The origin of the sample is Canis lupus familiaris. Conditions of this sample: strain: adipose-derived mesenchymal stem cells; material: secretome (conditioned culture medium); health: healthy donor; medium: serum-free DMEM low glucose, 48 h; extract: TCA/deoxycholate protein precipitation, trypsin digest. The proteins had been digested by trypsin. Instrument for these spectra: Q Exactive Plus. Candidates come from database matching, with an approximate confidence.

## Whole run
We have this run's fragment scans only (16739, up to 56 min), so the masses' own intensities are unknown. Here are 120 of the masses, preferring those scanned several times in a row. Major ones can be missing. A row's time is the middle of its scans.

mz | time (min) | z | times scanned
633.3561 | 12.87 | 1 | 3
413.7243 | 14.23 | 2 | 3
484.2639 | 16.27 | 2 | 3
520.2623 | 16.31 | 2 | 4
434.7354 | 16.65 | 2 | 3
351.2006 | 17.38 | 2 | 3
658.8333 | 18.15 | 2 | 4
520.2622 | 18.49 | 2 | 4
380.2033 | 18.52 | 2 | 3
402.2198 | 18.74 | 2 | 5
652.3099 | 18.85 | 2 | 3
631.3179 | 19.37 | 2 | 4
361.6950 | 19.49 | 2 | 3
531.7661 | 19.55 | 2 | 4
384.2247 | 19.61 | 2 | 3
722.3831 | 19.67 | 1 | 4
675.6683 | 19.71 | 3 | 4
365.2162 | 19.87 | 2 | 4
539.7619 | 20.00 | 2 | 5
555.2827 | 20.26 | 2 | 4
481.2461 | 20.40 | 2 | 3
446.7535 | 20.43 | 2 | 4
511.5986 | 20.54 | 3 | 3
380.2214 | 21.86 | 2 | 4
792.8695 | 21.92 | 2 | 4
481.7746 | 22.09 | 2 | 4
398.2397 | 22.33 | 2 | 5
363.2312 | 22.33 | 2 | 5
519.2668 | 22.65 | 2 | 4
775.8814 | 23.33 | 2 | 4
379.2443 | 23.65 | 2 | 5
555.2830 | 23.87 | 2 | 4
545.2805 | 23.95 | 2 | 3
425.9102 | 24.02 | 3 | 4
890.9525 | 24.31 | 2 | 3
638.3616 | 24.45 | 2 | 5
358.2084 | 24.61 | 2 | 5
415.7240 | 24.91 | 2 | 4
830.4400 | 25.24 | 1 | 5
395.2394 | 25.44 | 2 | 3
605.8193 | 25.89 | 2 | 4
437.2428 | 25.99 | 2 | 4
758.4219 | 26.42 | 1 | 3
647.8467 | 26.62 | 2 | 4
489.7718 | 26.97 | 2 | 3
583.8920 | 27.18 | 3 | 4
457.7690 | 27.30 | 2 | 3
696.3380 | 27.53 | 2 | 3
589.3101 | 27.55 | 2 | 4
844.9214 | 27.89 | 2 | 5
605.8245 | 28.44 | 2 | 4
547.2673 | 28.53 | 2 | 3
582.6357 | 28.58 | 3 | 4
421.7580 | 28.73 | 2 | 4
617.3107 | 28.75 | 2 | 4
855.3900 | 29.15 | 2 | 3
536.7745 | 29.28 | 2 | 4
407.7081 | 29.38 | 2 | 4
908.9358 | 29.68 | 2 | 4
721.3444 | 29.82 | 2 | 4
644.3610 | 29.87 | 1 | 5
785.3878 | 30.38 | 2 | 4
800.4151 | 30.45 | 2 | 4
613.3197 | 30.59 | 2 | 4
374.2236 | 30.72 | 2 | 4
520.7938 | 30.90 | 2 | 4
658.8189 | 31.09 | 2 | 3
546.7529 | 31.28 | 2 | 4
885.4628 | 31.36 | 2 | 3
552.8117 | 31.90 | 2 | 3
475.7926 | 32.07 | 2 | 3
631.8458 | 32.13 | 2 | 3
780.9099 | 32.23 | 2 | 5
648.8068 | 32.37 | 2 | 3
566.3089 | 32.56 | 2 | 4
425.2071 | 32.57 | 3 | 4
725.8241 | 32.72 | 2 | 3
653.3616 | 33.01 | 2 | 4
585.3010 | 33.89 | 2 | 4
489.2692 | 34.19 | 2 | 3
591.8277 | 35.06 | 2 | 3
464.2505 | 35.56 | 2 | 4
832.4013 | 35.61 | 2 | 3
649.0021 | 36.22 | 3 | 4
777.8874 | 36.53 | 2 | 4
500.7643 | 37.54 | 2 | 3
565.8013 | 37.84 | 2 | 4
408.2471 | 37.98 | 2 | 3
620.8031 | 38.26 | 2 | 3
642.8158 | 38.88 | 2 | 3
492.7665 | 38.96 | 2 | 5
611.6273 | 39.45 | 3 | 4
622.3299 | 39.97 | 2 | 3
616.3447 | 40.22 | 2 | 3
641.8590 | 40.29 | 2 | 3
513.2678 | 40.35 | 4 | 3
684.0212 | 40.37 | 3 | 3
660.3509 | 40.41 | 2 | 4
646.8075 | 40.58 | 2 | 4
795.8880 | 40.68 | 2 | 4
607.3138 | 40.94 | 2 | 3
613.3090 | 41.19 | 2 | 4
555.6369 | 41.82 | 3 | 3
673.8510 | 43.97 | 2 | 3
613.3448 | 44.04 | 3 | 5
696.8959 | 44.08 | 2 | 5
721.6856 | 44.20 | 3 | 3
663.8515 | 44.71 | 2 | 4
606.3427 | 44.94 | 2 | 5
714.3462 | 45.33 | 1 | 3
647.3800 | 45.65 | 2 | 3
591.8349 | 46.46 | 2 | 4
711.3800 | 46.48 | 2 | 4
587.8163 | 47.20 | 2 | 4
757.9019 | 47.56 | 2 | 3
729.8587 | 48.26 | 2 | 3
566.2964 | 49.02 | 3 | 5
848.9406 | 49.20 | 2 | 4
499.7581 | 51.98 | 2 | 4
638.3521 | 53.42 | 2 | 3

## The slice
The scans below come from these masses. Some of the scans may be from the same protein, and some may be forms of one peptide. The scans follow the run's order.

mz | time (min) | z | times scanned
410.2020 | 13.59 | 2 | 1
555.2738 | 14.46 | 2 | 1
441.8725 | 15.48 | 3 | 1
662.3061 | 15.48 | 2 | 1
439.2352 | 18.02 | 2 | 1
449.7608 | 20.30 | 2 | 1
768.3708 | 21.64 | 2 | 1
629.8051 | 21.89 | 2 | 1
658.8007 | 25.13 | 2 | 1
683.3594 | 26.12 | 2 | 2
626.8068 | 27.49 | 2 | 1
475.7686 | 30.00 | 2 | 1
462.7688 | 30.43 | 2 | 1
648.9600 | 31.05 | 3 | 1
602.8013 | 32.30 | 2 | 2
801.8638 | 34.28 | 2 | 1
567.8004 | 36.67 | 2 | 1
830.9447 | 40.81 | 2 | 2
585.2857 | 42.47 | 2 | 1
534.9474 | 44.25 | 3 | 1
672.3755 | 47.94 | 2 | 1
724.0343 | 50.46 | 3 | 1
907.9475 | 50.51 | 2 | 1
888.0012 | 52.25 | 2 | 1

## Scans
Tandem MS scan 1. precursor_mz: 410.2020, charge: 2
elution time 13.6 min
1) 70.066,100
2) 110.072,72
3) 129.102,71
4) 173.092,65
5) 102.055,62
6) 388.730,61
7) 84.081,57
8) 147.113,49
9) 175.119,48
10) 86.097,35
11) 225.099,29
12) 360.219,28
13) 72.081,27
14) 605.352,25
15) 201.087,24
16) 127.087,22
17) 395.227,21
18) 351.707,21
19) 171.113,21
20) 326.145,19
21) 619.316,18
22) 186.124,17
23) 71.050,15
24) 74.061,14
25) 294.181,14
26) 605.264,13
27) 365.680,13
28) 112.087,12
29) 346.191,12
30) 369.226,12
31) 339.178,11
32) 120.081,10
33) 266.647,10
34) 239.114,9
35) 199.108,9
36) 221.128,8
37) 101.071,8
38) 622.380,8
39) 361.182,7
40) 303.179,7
Peaks accounted for: imm H (110.072) | y1-H2O (129.102) | a2 (173.092) | imm E (102.055) | imm K-NH3 (84.081) | y1 (147.113) | b2 (201.087) | y3 (395.227) | int(SHT) (326.145) | y5 (619.316) | imm T (74.061) | y2 (294.181) | y6-H2O^2+ (365.680) | imm F (120.081) | y4^2+ (266.647)
Matches:
  AESHTFK [high, 99%]
Protein: Cysteine-rich protein 1 (CRIP1, A0A8C0Q1G2)

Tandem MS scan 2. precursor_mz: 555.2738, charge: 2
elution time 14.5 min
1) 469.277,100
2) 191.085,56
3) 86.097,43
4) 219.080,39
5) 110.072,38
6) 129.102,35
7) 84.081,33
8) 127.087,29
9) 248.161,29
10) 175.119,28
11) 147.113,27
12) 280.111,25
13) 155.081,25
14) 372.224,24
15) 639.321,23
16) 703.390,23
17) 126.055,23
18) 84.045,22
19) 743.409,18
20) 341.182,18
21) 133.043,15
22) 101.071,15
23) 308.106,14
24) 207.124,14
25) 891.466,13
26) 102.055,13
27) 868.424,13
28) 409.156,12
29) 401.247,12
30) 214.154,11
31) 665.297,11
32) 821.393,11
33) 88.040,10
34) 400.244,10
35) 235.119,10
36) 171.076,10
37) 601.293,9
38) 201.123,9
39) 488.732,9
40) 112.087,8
Peaks accounted for: y5 (469.277) | a2 (191.085) | b2 (219.080) | imm H (110.072) | y1-H2O (129.102) | imm K-NH3 (84.081) | y1 (147.113) | b2-CH4SO (155.081) | y4 (372.224) | y7 (703.390) | y9 (891.466) | y2-NH3 (201.123)
Matches:
  M[Oxidation]ASTPHPPGAK [high, 99%]
Protein: Glutaminyl-peptide cyclotransferase (QPCT, A0A8C0MFH1)

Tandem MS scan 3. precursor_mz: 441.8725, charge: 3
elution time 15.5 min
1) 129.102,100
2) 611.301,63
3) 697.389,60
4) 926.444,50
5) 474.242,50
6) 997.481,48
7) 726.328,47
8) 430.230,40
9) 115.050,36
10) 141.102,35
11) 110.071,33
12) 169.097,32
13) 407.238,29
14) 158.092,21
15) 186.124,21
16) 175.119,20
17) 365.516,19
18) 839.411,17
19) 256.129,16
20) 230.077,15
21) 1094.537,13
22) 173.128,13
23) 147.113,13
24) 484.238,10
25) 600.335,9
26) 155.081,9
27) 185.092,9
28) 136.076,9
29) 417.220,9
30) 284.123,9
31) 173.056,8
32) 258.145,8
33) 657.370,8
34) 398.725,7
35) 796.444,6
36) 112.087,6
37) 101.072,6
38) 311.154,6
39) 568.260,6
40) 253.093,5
Peaks accounted for: y6 (611.301) | y9 (926.444) | y5 (474.242) | y10 (997.481) | y7 (726.328) | b2 (115.050) | int(PA-CO) (141.102) | imm H (110.071) | int(PA) (169.097) | y1-NH3 (158.092) | y1 (175.119) | y11^3+ (365.516) | y8 (839.411) | int(PAS) (256.129) | b3 (230.077) | y11 (1094.537) | int(PASLD) (484.238) | y4 (417.220) | int(DPA) (284.123) | int(GD) (173.056) | imm R-NH3 (112.087) | int(DH) (253.093)
Matches:
  GGDPASLDHGNAGR [high, 99%]
Protein: Superoxide dismutase [Cu-Zn] (SOD3, A0A8C0M1P5)

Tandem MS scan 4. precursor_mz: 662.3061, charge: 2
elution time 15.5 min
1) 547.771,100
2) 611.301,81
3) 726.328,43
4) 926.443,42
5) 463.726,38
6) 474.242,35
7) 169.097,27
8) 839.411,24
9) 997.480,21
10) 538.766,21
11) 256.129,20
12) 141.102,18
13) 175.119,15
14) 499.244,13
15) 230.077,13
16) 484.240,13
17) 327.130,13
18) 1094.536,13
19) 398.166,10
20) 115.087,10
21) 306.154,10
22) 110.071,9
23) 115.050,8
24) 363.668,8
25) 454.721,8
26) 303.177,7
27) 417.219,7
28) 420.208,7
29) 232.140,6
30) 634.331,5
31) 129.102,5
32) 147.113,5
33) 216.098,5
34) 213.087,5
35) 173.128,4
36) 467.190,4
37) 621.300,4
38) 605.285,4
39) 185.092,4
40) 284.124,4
Same neutral mass as scan 3, in a different charge state and at about the same time. Shared peaks include scan 3's y4, y5, y6, y7, y8, y9, y10 and y11.
Peaks accounted for: y11^2+ (547.771) | y6 (611.301) | y7 (726.328) | y9 (926.443) | y9^2+ (463.726) | y5 (474.242) | int(PA) (169.097) | y8 (839.411) | y10 (997.480) | y11-H2O^2+ (538.766) | int(PAS) (256.129) | int(PA-CO) (141.102) | y1 (175.119) | y10^2+ (499.244) | b3 (230.077) | int(PASLD) (484.240) | b4 (327.130) | y11 (1094.536) | b5 (398.166) | imm H (110.071) | b2 (115.050) | y7^2+ (363.668) | y9-H2O^2+ (454.721) | y3 (303.177) | y4 (417.219) | y8^2+ (420.208) | y2 (232.140) | int(DP) (213.087) | b6-H2O (467.190) | int(PASLDH) (621.300) | y12^2+ (605.285) | int(DP-CO) (185.092) | int(DPA) (284.124)
Matches:
  GGDPASLDHGNAGR [high, 99%]
Protein: Superoxide dismutase [Cu-Zn] (SOD3, A0A8C0M1P5)

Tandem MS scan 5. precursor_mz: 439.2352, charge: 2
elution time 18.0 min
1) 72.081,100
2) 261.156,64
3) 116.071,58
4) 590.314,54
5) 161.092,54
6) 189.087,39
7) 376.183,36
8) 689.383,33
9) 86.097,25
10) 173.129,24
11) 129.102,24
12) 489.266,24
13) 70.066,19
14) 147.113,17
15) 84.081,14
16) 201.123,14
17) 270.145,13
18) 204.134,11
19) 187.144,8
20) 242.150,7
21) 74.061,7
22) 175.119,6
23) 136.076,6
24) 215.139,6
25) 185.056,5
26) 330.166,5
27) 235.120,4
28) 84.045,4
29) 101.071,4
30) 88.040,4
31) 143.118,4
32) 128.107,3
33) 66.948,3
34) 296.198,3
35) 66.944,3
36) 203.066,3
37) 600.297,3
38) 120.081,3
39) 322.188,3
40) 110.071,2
Peaks accounted for: imm V (72.081) | y3 (261.156) | y6 (590.314) | a2 (161.092) | b2 (189.087) | y4 (376.183) | y7 (689.383) | imm L/I (86.097) | int(TV-CO) (173.129) | y1-H2O (129.102) | y5 (489.266) | y1 (147.113) | imm K-NH3 (84.081) | int(TV) (201.123) | b3-H2O (270.145) | y2 (204.134) | int(TL-CO) (187.144) | imm T (74.061) | int(TL) (215.139) | int(TLD) (330.166) | imm D (88.040)
Matches:
  STVTLDGGK [high, 99%]
Protein: Fatty acid binding protein 3 (FABP3, A0A8C0P6B4)

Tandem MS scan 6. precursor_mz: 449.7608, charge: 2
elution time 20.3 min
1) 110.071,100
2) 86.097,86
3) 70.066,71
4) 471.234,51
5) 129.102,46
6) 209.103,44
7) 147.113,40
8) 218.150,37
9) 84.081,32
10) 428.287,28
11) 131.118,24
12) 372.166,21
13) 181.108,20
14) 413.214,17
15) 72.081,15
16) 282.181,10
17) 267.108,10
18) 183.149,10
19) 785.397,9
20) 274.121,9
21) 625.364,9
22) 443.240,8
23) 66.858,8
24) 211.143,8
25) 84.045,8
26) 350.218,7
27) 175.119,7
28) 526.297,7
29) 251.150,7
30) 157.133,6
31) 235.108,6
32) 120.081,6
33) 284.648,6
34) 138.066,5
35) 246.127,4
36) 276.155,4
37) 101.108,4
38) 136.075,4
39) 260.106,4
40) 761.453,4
Peaks accounted for: imm H (110.071) | imm L/I (86.097) | imm P (70.066) | b4 (471.234) | y1-H2O (129.102) | b2 (209.103) | y1 (147.113) | y2 (218.150) | imm K-NH3 (84.081) | y4 (428.287) | b3 (372.166) | a2 (181.108) | imm V (72.081) | int(PIA) (282.181) | int(PI-CO) (183.149) | a4 (443.240) | int(PI) (211.143) | int(AY) (235.108) | b5^2+ (284.648) | imm K (101.108) | imm Y (136.075) | y7 (761.453)
Matches:
  HAYVPIAK [high, 99%]
Protein: Transmembrane glycoprotein NMB (LOC119868892, A0A8C0PKR3)
Likely also present: LC[Carbamidomethyl]VLHEK, charge 2, m/z 449.74; its peaks: b2 (274.121) | y2 (276.155) | y3 (413.214) | y4 (526.297) | y5 (625.364) | y6 (785.397)

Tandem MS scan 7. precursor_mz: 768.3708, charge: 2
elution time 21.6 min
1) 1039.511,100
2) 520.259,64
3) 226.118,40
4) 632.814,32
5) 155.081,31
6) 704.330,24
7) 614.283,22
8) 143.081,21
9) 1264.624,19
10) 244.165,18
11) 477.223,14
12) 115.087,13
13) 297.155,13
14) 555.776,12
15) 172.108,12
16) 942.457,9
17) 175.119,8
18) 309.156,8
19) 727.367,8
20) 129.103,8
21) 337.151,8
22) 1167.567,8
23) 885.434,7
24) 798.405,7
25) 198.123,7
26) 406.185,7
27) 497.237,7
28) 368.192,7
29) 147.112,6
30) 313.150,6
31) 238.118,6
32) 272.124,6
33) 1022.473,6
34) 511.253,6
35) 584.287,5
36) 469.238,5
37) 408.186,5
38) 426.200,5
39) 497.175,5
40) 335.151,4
Peaks accounted for: y10 (1039.511) | y10^2+ (520.259) | int(PGA) (226.118) | y13^2+ (632.814) | int(PG) (155.081) | y5 (614.283) | b2 (143.081) | y13 (1264.624) | y4 (477.223) | a2 (115.087) | y11^2+ (555.776) | y9 (942.457) | y1 (175.119) | y6 (727.367) | y12 (1167.567) | y8 (885.434) | y7 (798.405) | y3 (406.185) | b6 (497.237) | int(APGS) (313.150) | b3 (272.124) | y10-H2O^2+ (511.253) | y12^2+ (584.287) | a6 (469.238) | b5-H2O (408.186) | b5 (426.200) | y2 (335.151)
Matches:
  AAEPGAPGSALHAAC[Carbamidomethyl]R [high, 99%]
Protein: Superoxide dismutase [Cu-Zn] (SOD3, A0A8C0M1P5)

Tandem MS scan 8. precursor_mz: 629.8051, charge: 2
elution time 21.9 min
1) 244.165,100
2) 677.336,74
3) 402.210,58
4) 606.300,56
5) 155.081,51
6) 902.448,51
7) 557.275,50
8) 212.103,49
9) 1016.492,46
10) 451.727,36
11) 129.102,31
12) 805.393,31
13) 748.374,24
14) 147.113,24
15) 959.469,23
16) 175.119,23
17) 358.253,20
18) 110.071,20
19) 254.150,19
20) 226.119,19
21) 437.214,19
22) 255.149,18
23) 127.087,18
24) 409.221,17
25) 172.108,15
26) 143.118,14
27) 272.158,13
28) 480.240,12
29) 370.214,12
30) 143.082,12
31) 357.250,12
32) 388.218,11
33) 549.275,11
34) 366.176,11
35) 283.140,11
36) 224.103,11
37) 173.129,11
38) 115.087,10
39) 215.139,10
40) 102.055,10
Peaks accounted for: no assignments
Matches: unidentified

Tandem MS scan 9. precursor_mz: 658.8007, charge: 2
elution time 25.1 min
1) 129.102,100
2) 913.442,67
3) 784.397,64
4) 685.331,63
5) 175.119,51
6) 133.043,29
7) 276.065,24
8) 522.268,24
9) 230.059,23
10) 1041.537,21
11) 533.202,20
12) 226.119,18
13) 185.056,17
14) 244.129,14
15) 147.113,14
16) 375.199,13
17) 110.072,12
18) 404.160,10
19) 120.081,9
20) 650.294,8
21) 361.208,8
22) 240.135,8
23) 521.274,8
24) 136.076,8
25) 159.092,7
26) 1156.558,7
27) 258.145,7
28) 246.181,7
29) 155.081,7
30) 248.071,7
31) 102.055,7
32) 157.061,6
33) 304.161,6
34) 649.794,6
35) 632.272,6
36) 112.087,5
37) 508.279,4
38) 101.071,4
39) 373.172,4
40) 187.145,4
Peaks accounted for: y7 (913.442) | y6 (784.397) | y5 (685.331) | y1 (175.119) | a1 (133.043) | b2 (276.065) | y4 (522.268) | y8 (1041.537) | b4 (533.202) | int(DK) (244.129) | y3 (375.199) | b3 (404.160) | imm F (120.081) | p-H2O^2+ iso1 (650.294) | int(KE-H2O) (240.135) | y8^2+ (521.274) | imm Y (136.076) | y9 (1156.558) | int(KE) (258.145) | a2 (248.071) | imm E (102.055) | y2 (304.161) | p-H2O^2+ (649.794) | b5 (632.272) | imm R-NH3 (112.087) | int(DKE) (373.172)
Matches:
  C[Carbamidomethyl]DKEVYFAER [high, 99%]
Protein: Cysteine-rich protein 1 (CRIP1, A0A8C0Q1G2)

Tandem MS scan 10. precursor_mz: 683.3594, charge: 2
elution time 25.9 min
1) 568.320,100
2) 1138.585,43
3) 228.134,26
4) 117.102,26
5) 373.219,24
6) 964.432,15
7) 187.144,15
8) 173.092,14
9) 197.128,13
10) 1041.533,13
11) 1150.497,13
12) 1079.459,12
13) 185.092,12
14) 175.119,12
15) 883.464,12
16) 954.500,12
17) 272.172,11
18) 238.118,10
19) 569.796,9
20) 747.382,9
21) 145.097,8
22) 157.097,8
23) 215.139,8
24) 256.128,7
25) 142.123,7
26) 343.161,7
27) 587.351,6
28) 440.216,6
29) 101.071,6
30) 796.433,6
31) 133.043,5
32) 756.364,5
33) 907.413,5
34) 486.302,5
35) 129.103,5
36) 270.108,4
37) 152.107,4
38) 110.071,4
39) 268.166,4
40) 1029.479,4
Peaks accounted for: y5 (568.320) | y11 (1138.585) | b2 (228.134) | y10 (1041.533) | int(PS) (185.092) | y1 (175.119) | y8 (883.464) | y9 (954.500) | y2 (272.172) | int(PSA-H2O) (238.118) | y11^2+ (569.796) | int(PS-CO) (157.097) | int(PSA) (256.128) | int(PSAS) (343.161) | imm Q (101.071) | y7 (796.433)
Matches:
  VQPSASLDPAQPR [high, 99%]
Protein: Superoxide dismutase [Cu-Zn] (SOD3, A0A8C0M1P5)

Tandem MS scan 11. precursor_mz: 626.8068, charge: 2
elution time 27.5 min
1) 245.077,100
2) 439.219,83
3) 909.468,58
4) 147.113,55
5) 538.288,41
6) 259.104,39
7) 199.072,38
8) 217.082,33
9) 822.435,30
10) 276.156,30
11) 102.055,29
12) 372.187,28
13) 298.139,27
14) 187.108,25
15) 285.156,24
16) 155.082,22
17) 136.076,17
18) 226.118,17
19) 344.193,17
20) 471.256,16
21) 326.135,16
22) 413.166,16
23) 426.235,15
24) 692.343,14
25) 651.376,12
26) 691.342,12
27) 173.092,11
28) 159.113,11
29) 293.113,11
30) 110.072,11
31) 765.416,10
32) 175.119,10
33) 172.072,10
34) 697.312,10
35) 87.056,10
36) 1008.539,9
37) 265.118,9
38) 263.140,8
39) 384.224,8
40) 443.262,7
Peaks accounted for: b2 (245.077) | y3 (439.219) | y8 (909.468) | y1 (147.113) | y4 (538.288) | int(SGN) (259.104) | a2 (217.082) | y7 (822.435) | y2 (276.156) | a1 (102.055) | int(SGNI) (372.187) | int(VS) (187.108) | int(GNI) (285.156) | imm Y (136.076) | b3-H2O (326.135) | b4-H2O (413.166) | y5 (651.376) | int(VS-CO) (159.113) | int(YE) (293.113) | y6 (765.416) | int(GN) (172.072) | b7-H2O (697.312) | imm N (87.056) | y9 (1008.539) | int(YE-CO) (265.118) | int(VY) (263.140) | int(GNIV) (384.224)
Matches:
  EDVSGNIVYEK [high, 99%]
Protein: Transmembrane glycoprotein NMB (LOC119868892, A0A8C0PKR3)

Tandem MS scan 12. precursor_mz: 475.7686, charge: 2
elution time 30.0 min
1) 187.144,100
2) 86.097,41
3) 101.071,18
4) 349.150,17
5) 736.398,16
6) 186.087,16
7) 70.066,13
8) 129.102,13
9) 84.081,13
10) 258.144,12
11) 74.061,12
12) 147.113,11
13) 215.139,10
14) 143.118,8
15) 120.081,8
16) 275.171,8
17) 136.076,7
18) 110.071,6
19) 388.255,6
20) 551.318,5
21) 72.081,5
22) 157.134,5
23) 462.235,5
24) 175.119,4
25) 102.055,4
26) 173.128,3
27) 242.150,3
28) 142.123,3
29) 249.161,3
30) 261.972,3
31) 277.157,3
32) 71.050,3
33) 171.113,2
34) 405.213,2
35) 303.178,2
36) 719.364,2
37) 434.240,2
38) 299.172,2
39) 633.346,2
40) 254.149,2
Peaks accounted for: a2 (187.144) | imm L/I (86.097) | imm Q (101.071) | int(GQY) (349.150) | y6 (736.398) | int(GQ) (186.087) | y1-H2O (129.102) | imm K-NH3 (84.081) | y2-NH3 (258.144) | a1 (74.061) | y1 (147.113) | b2 (215.139) | int(LG-CO) (143.118) | y2 (275.171) | imm Y (136.076) | y3 (388.255) | y4 (551.318) | int(LGQY) (462.235) | int(LQ) (242.150) | int(LG) (171.113) | int(QYL) (405.213) | int(LGQ) (299.172) | b3-H2O (254.149)
Matches:
  TLGQYLQK [high, 99%]
Protein: Transmembrane glycoprotein NMB (LOC119868892, A0A8C0PKR3)

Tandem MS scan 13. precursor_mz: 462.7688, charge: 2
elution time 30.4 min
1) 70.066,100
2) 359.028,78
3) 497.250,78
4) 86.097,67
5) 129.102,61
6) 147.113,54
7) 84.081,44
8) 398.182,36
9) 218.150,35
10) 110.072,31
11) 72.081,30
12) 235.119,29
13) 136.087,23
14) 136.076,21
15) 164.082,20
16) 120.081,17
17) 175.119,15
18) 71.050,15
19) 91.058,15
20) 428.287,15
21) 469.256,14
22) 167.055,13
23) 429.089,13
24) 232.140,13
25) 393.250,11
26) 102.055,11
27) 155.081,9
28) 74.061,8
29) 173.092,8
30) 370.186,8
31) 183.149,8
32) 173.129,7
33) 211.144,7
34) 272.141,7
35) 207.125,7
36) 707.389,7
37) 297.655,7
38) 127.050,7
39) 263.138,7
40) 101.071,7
Against scan 6, the neutral mass is about 26.02 Da heavier. Recurring here: that scan's y1, y2 and y4. Moved by the same mass, divided by the ion's charge: scan 6's b2 to 235.119, b3 to 398.182, b4 to 497.250, b5^2+ to 297.655.
Peaks accounted for: imm P (70.066) | b4 (497.250) | imm L/I (86.097) | y1-H2O (129.102) | y1 (147.113) | imm K-NH3 (84.081) | b3 (398.182) | y2 (218.150) | imm H (110.072) | imm V (72.081) | b2 (235.119) | a1 (136.087) | imm Y (136.076) | b1 (164.082) | y4 (428.287) | a4 (469.256) | a3 (370.186) | int(PI-CO) (183.149) | int(PI) (211.144) | a2 (207.125) | b6 (707.389) | b5^2+ (297.655) | int(YV) (263.138)
Matches:
  [Delta:H(2)C(2)]-HAYVPIAK [fairly high, 85%]
Protein: Transmembrane glycoprotein NMB (LOC119868892, A0A8C0PKR3)

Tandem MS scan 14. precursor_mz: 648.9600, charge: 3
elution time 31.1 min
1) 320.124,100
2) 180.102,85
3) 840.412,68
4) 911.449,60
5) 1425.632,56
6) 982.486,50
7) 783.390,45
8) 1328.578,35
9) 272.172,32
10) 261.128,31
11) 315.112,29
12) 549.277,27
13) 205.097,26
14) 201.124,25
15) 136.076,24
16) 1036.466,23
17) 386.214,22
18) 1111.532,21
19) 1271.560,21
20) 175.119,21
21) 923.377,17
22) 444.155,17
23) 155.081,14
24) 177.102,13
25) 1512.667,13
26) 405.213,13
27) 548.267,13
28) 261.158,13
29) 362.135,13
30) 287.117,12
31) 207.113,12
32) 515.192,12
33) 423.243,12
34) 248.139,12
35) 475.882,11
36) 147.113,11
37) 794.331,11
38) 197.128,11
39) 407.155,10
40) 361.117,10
Peaks accounted for: b3 (320.124) | y7 (840.412) | y8 (911.449) | y13 (1425.632) | y9 (982.486) | y6 (783.390) | y12 (1328.578) | y2 (272.172) | int(PGC[Carbamidomethyl]) (315.112) | y4 (549.277) | b2 (205.097) | int(LS) (201.124) | imm Y (136.076) | y3 (386.214) | y10 (1111.532) | y11 (1271.560) | y1 (175.119) | int(PGC[Carbamidomethyl]E) (444.155) | int(PG) (155.081) | a2 (177.102) | y14 (1512.667) | int(PGC[Carbamidomethyl]EA) (515.192) | int(C[Carbamidomethyl]EA) (361.117)
Matches:
  FGDLSPGC[Carbamidomethyl]EAAGPHYNPR [high, 99%]
Protein: Superoxide dismutase [Cu-Zn] (SOD3, A0A8C0M1P5)

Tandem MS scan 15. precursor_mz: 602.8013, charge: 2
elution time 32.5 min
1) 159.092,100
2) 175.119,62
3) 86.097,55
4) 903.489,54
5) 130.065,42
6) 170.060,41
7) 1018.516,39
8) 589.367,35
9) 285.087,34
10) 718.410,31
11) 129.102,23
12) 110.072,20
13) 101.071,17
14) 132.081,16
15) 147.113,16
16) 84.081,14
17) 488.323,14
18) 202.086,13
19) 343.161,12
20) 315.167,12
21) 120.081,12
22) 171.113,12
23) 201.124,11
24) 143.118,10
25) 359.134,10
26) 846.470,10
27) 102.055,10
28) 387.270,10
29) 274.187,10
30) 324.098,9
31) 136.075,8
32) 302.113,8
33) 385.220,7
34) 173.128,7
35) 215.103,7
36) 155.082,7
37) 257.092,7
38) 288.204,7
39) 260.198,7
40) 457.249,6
Peaks accounted for: imm W (159.092) | y1 (175.119) | imm L/I (86.097) | y8 (903.489) | y9 (1018.516) | y5 (589.367) | b2-NH3 (285.087) | y6 (718.410) | imm Q (101.071) | y4 (488.323) | b3 (359.134) | y7 (846.470) | imm E (102.055) | y3 (387.270) | y2 (274.187) | b2 (302.113)
Matches:
  WN[Deamidated]GQETTLVR [high, 99%]
Protein: Fatty acid binding protein 3 (FABP3, A0A8C0P6B4)

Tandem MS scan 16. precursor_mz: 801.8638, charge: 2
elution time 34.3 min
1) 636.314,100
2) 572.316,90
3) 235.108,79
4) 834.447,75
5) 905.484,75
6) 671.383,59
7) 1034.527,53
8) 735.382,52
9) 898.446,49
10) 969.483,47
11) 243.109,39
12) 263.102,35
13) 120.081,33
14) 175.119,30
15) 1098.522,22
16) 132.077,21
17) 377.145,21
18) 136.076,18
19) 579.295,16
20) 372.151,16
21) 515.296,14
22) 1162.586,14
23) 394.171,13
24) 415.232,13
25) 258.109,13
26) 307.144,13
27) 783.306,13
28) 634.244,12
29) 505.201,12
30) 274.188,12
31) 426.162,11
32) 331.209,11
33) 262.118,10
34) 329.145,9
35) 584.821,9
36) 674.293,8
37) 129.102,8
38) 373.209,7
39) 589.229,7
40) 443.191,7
Peaks accounted for: y6 (636.314) | y6-CH4SO (572.316) | a2 (235.108) | y8-CH4SO (834.447) | y9-CH4SO (905.484) | y7-CH4SO (671.383) | y10-CH4SO (1034.527) | y7 (735.382) | y8 (898.446) | y9 (969.483) | int(NQ) (243.109) | b2 (263.102) | imm F (120.081) | y1 (175.119) | y10 (1098.522) | b3 (377.145) | imm Y (136.076) | y5 (579.295) | int(NQE) (372.151) | y5-CH4SO (515.296) | y11-CH4SO (1162.586) | int(QE) (258.109) | b5 (634.244) | b4 (505.201) | y2 (274.188) | int(FN) (262.118) | int(QEA) (329.145) | int(NQEA) (443.191)
Matches:
  DFNQEAYVGGTM[Oxidation]VR [high, 99%]
Protein: Polypeptide N-acetylgalactosaminyltransferase (GALNT2, A0A8C0NAH5)

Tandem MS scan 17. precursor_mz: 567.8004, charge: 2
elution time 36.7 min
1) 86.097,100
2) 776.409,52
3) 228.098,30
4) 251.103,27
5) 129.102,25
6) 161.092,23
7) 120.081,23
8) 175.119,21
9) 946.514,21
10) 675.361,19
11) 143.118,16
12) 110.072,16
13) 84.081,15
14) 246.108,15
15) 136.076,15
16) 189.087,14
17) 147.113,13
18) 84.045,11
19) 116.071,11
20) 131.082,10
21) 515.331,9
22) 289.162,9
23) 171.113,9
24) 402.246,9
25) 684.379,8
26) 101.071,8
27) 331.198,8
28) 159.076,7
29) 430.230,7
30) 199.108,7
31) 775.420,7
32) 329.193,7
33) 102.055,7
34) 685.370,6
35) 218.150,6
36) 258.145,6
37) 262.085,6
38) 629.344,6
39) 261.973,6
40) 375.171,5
Peaks accounted for: imm L/I (86.097) | y6 (776.409) | b3-H2O (228.098) | a2 (161.092) | y1 (175.119) | y8 (946.514) | y5 (675.361) | int(GI-CO) (143.118) | b3 (246.108) | b2 (189.087) | y4 (515.331) | y2 (289.162) | int(GI) (171.113) | y3 (402.246) | int(SGI) (258.145) | int(TC[Carbamidomethyl]) (262.085) | int(ITC[Carbamidomethyl]) (375.171)
Matches:
  TSGITC[Carbamidomethyl]LINR [high, 99%]
Protein: Transmembrane glycoprotein NMB (LOC119868892, A0A8C0PKR3)

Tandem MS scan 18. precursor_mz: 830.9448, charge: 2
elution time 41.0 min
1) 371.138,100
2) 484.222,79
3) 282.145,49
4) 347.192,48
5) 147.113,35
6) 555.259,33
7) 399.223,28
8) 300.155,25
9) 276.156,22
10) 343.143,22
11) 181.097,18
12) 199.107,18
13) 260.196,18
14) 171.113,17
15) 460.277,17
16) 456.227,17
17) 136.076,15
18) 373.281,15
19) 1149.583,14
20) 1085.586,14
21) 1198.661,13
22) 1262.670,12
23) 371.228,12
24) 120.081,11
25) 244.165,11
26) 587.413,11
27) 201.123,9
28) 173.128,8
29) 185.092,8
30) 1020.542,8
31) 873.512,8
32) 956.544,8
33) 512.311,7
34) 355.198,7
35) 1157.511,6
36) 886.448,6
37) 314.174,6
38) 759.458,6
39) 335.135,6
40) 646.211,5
Peaks accounted for: b3-H2O (282.145) | y1 (147.113) | b4 (399.223) | b3 (300.155) | b2-H2O (181.097) | b2 (199.107) | y2 (260.196) | a2 (171.113) | y3 (373.281) | y10 (1149.583) | y10-CH4SO (1085.586) | y11-CH4SO (1198.661) | y11 (1262.670) | y7-H2O^2+ (371.228) | y5 (587.413) | y9 (1020.542) | y8 (873.512) | y9-CH4SO (956.544) | b5 (512.311) | b11-H2O (1157.511) | y7 (759.458)
Matches:
  PTTVIEM[Oxidation]NGDTIIIK [high, 99%]
Protein: Fatty acid binding protein 3 (FABP3, A0A8C0P6B4)

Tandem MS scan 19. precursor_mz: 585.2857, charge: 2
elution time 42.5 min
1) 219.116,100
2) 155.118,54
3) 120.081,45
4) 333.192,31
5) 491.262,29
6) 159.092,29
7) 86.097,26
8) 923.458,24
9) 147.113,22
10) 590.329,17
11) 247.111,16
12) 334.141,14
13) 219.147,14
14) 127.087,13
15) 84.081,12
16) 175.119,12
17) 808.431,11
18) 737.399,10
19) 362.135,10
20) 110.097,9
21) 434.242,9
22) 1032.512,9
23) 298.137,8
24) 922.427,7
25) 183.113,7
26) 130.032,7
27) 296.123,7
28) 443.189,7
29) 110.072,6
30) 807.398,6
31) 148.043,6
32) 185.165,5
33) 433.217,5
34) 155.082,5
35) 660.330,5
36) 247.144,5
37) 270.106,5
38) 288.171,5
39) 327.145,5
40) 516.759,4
Peaks accounted for: a2 (219.116) | imm F (120.081) | y2 (333.192) | y4 (491.262) | imm W (159.092) | y8 (923.458) | y1 (147.113) | y5 (590.329) | b2 (247.111) | a3 (334.141) | int(FV-CO) (219.147) | imm K-NH3 (84.081) | y7 (808.431) | y6 (737.399) | b3 (362.135) | y3 (434.242) | b3-CH4SO (298.137) | b2-CH4SO (183.113) | int(FV) (247.144)
Matches:
  M[Oxidation]VDAFVGTWK [high, 99%]
Protein: Fatty acid binding protein 3 (FABP3, A0A8C0P6B4)

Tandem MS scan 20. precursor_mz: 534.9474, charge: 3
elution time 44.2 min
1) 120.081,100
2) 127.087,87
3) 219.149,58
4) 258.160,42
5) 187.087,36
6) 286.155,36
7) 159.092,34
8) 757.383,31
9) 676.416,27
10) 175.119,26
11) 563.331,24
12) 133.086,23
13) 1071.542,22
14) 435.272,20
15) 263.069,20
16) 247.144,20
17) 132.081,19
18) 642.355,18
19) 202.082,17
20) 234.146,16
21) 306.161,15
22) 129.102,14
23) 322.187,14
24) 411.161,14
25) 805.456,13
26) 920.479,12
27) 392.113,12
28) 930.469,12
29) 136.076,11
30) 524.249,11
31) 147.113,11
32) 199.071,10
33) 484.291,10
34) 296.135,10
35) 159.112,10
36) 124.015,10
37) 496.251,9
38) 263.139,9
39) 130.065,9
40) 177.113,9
Peaks accounted for: imm F (120.081) | a2 (258.160) | b2 (286.155) | imm W (159.092) | y7 (757.383) | y10 (1071.542) | y6 (642.355) | y2 (234.146) | y1-H2O (129.102) | int(DGTH) (411.161) | y1 (147.113) | y4 (484.291) | int(GTH) (296.135)
Matches:
  VWFVSNIDGTHISK [high, 99%]
Protein: Glucose-6-phosphate isomerase (GPI, A0A8I3RRW0)
Likely also present: M[Oxidation]DELQLFR, charge 2, m/z 534.26; its peaks: y1 (175.119) | b2 (263.069) | y2 (322.187) | b3 (392.113) | y3 (435.272) | y4 (563.331) | y5 (676.416) | y6 (805.456) | y7 (920.479)

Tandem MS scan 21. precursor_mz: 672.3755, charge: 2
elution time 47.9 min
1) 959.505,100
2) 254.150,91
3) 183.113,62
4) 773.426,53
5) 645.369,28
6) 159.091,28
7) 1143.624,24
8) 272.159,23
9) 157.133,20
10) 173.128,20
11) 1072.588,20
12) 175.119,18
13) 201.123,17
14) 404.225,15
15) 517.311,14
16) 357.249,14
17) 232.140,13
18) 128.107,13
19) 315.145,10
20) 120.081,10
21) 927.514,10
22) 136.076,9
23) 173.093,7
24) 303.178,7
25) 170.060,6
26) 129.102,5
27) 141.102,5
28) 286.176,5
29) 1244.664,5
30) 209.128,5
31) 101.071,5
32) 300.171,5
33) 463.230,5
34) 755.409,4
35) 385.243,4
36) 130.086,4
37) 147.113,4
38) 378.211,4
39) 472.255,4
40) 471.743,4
Peaks accounted for: y7 (959.505) | b3-H2O (254.150) | b2-H2O (183.113) | y6 (773.426) | y5 (645.369) | imm W (159.091) | y9 (1143.624) | b3 (272.159) | a2 (173.128) | y8 (1072.588) | y1 (175.119) | b2 (201.123) | y3 (404.225) | y4 (517.311) | a4 (357.249) | int(WQ) (315.145) | int(TA) (173.093) | y2 (303.178) | int(TAI) (286.176) | y10 (1244.664) | imm Q (101.071) | int(IW) (300.171) | y6-H2O (755.409) | b4 (385.243) | y6-H2O^2+ (378.211) | int(TAIW) (472.255) | y7-NH3^2+ (471.743)
Matches:
  VTAIWQQLTQR [high, 99%]
Protein: Superoxide dismutase [Cu-Zn] (SOD3, A0A8C0M1P5)

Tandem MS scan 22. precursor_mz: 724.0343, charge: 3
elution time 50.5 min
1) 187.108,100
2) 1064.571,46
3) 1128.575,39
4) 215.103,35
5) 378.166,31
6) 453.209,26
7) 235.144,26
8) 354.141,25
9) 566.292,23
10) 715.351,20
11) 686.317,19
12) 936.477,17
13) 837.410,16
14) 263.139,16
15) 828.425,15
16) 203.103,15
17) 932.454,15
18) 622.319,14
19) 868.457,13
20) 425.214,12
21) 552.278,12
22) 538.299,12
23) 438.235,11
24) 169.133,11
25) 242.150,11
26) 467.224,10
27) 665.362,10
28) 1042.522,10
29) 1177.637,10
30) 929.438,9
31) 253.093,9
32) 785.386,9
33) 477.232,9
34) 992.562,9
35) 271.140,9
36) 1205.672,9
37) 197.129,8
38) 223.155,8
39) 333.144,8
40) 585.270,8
Peaks accounted for: a2 (187.108) | y9-CH4SO (1064.571) | y9 (1128.575) | b2 (215.103) | b3 (378.166) | int(VTDH) (453.209) | int(VY-CO) (235.144) | int(TDH) (354.141) | y5 (686.317) | int(VY) (263.139) | y7 (932.454) | y5-CH4SO (622.319) | y7-CH4SO (868.457) | y3 (438.235) | int(PV-CO) (169.133) | int(TDHI) (467.224) | b9 (1042.522) | b8 (929.438) | int(DH) (253.093) | y6 (785.386) | b4 (477.232) | int(PV) (197.129) | y4 (585.270)
Matches:
  DVYVVTDHIPVFVTM[Oxidation]YQK [high, 99%]
Protein: Transmembrane glycoprotein NMB (LOC119868892, A0A8C0PKR3)

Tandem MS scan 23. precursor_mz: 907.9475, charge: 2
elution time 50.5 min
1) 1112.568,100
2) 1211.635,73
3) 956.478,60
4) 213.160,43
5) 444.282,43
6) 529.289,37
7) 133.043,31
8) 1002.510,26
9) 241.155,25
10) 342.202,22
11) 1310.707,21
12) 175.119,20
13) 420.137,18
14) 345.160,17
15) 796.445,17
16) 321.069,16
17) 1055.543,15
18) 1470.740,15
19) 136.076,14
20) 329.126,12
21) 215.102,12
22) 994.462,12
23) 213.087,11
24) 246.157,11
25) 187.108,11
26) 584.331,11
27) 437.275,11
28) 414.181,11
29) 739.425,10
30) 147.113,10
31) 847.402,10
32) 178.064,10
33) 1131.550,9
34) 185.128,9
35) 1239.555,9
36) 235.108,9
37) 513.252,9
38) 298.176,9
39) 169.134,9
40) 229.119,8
Peaks accounted for: y10 (1112.568) | y11 (1211.635) | y8 (956.478) | y4 (529.289) | imm C(cam) (133.043) | y12 (1310.707) | y1 (175.119) | int(C[Carbamidomethyl]C[Carbamidomethyl]V) (420.137) | b3 (345.160) | y7 (796.445) | int(C[Carbamidomethyl]C[Carbamidomethyl]) (321.069) | y9 (1055.543) | y13 (1470.740) | y2 (246.157) | int(VC[Carbamidomethyl]GP) (414.181) | y6 (739.425) | b2 (185.128)
Matches:
  LAC[Carbamidomethyl]C[Carbamidomethyl]VVGVC[Carbamidomethyl]GPLPWAR [high, 99%]
Protein: Superoxide dismutase [Cu-Zn] (SOD3, A0A8C0M1P5)

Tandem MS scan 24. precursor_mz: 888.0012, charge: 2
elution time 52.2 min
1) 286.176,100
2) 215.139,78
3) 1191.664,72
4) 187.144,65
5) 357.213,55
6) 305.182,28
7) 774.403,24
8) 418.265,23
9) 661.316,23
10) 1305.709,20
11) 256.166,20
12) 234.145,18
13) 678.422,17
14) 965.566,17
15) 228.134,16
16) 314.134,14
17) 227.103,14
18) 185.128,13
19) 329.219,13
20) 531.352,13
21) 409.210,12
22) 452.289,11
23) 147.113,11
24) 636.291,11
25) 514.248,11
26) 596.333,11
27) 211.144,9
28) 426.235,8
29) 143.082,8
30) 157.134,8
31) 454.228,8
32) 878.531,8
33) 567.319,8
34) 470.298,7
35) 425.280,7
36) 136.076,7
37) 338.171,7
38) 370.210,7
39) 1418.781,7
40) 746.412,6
Peaks accounted for: b3 (286.176) | b2 (215.139) | y11 (1191.664) | a2 (187.144) | b4 (357.213) | y3 (305.182) | y4 (418.265) | int(PESSLF) (661.316) | y12 (1305.709) | int(LAA) (256.166) | y2 (234.145) | y6 (678.422) | y9 (965.566) | int(LN) (228.134) | int(PES) (314.134) | int(PE) (227.103) | int(LA) (185.128) | a4 (329.219) | y5 (531.352) | b5-H2O (452.289) | y1 (147.113) | int(PESSL) (514.248) | y11^2+ (596.333) | int(AA) (143.082) | int(LA-CO) (157.134) | int(LNPE) (454.228) | y8 (878.531) | b6-NH3 (567.319) | b5 (470.298) | int(AALN) (370.210) | y13 (1418.781)
Matches:
  TLAALNPESSLFIIASK [high, 99%]
Protein: Glucose-6-phosphate isomerase (GPI, A0A8I3RRW0)

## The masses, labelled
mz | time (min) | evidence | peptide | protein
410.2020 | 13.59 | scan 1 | AESHTFK | CRIP1
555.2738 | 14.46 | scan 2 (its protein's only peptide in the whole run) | M[Oxidation]ASTPHPPGAK | QPCT (rests on one peptide)
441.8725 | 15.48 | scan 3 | GGDPASLDHGNAGR | SOD3
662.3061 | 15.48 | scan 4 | GGDPASLDHGNAGR | SOD3
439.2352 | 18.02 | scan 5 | STVTLDGGK | FABP3
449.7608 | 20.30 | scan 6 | HAYVPIAK | Transmembrane glycoprotein NMB (A0A8C0PKR3)
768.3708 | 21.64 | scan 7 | AAEPGAPGSALHAAC[Carbamidomethyl]R | SOD3
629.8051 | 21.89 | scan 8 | unknown | -
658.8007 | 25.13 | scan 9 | C[Carbamidomethyl]DKEVYFAER | CRIP1
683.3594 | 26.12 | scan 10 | VQPSASLDPAQPR | SOD3
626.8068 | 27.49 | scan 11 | EDVSGNIVYEK | Transmembrane glycoprotein NMB (A0A8C0PKR3)
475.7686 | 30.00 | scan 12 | TLGQYLQK | Transmembrane glycoprotein NMB (A0A8C0PKR3)
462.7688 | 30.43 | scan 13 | [Delta:H(2)C(2)]-HAYVPIAK | Transmembrane glycoprotein NMB (A0A8C0PKR3)
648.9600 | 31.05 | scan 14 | FGDLSPGC[Carbamidomethyl]EAAGPHYNPR | SOD3
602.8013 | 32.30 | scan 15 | WN[Deamidated]GQETTLVR | FABP3
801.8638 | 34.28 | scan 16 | DFNQEAYVGGTM[Oxidation]VR | GALNT2
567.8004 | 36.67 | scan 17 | TSGITC[Carbamidomethyl]LINR | Transmembrane glycoprotein NMB (A0A8C0PKR3)
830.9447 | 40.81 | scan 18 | PTTVIEM[Oxidation]NGDTIIIK | FABP3
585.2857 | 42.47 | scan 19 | M[Oxidation]VDAFVGTWK | FABP3
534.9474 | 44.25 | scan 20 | VWFVSNIDGTHISK | GPI
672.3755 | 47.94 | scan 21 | VTAIWQQLTQR | SOD3
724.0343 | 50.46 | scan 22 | DVYVVTDHIPVFVTM[Oxidation]YQK | Transmembrane glycoprotein NMB (A0A8C0PKR3)
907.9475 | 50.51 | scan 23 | LAC[Carbamidomethyl]C[Carbamidomethyl]VVGVC[Carbamidomethyl]GPLPWAR | SOD3
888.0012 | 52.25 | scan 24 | TLAALNPESSLFIIASK | GPI

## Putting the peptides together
- Scans 1 and 9: 2 peptides of Cysteine-rich protein 1 (CRIP1, A0A8C0Q1G2). These scans cover residues 7-16 and 71-77 of its 77 residues.
- Scans 3, 4, 7, 10, 14, 21 and 23: 6 peptides of Superoxide dismutase [Cu-Zn] (SOD3, A0A8C0M1P5). These scans cover residues 115-154, 195-212, 267-280 and 282-297 of its 317 residues.
- Scans 5, 15, 18 and 19: 4 peptides of Fatty acid binding protein 3 (FABP3, A0A8C0P6B4). These scans cover residues 17-26, 55-69, 99-107 and 114-123 of its 250 residues.
- Scans 6, 11, 12, 13, 17 and 22: 5 peptides of Transmembrane glycoprotein NMB (LOC119868892, A0A8C0PKR3). These scans cover residues 151-161, 219-226, 258-265, 268-285 and 389-398 of its 597 residues.
- Scans 20 and 24: 2 peptides of Glucose-6-phosphate isomerase (GPI, A0A8I3RRW0). These scans cover residues 193-223 of its 570 residues.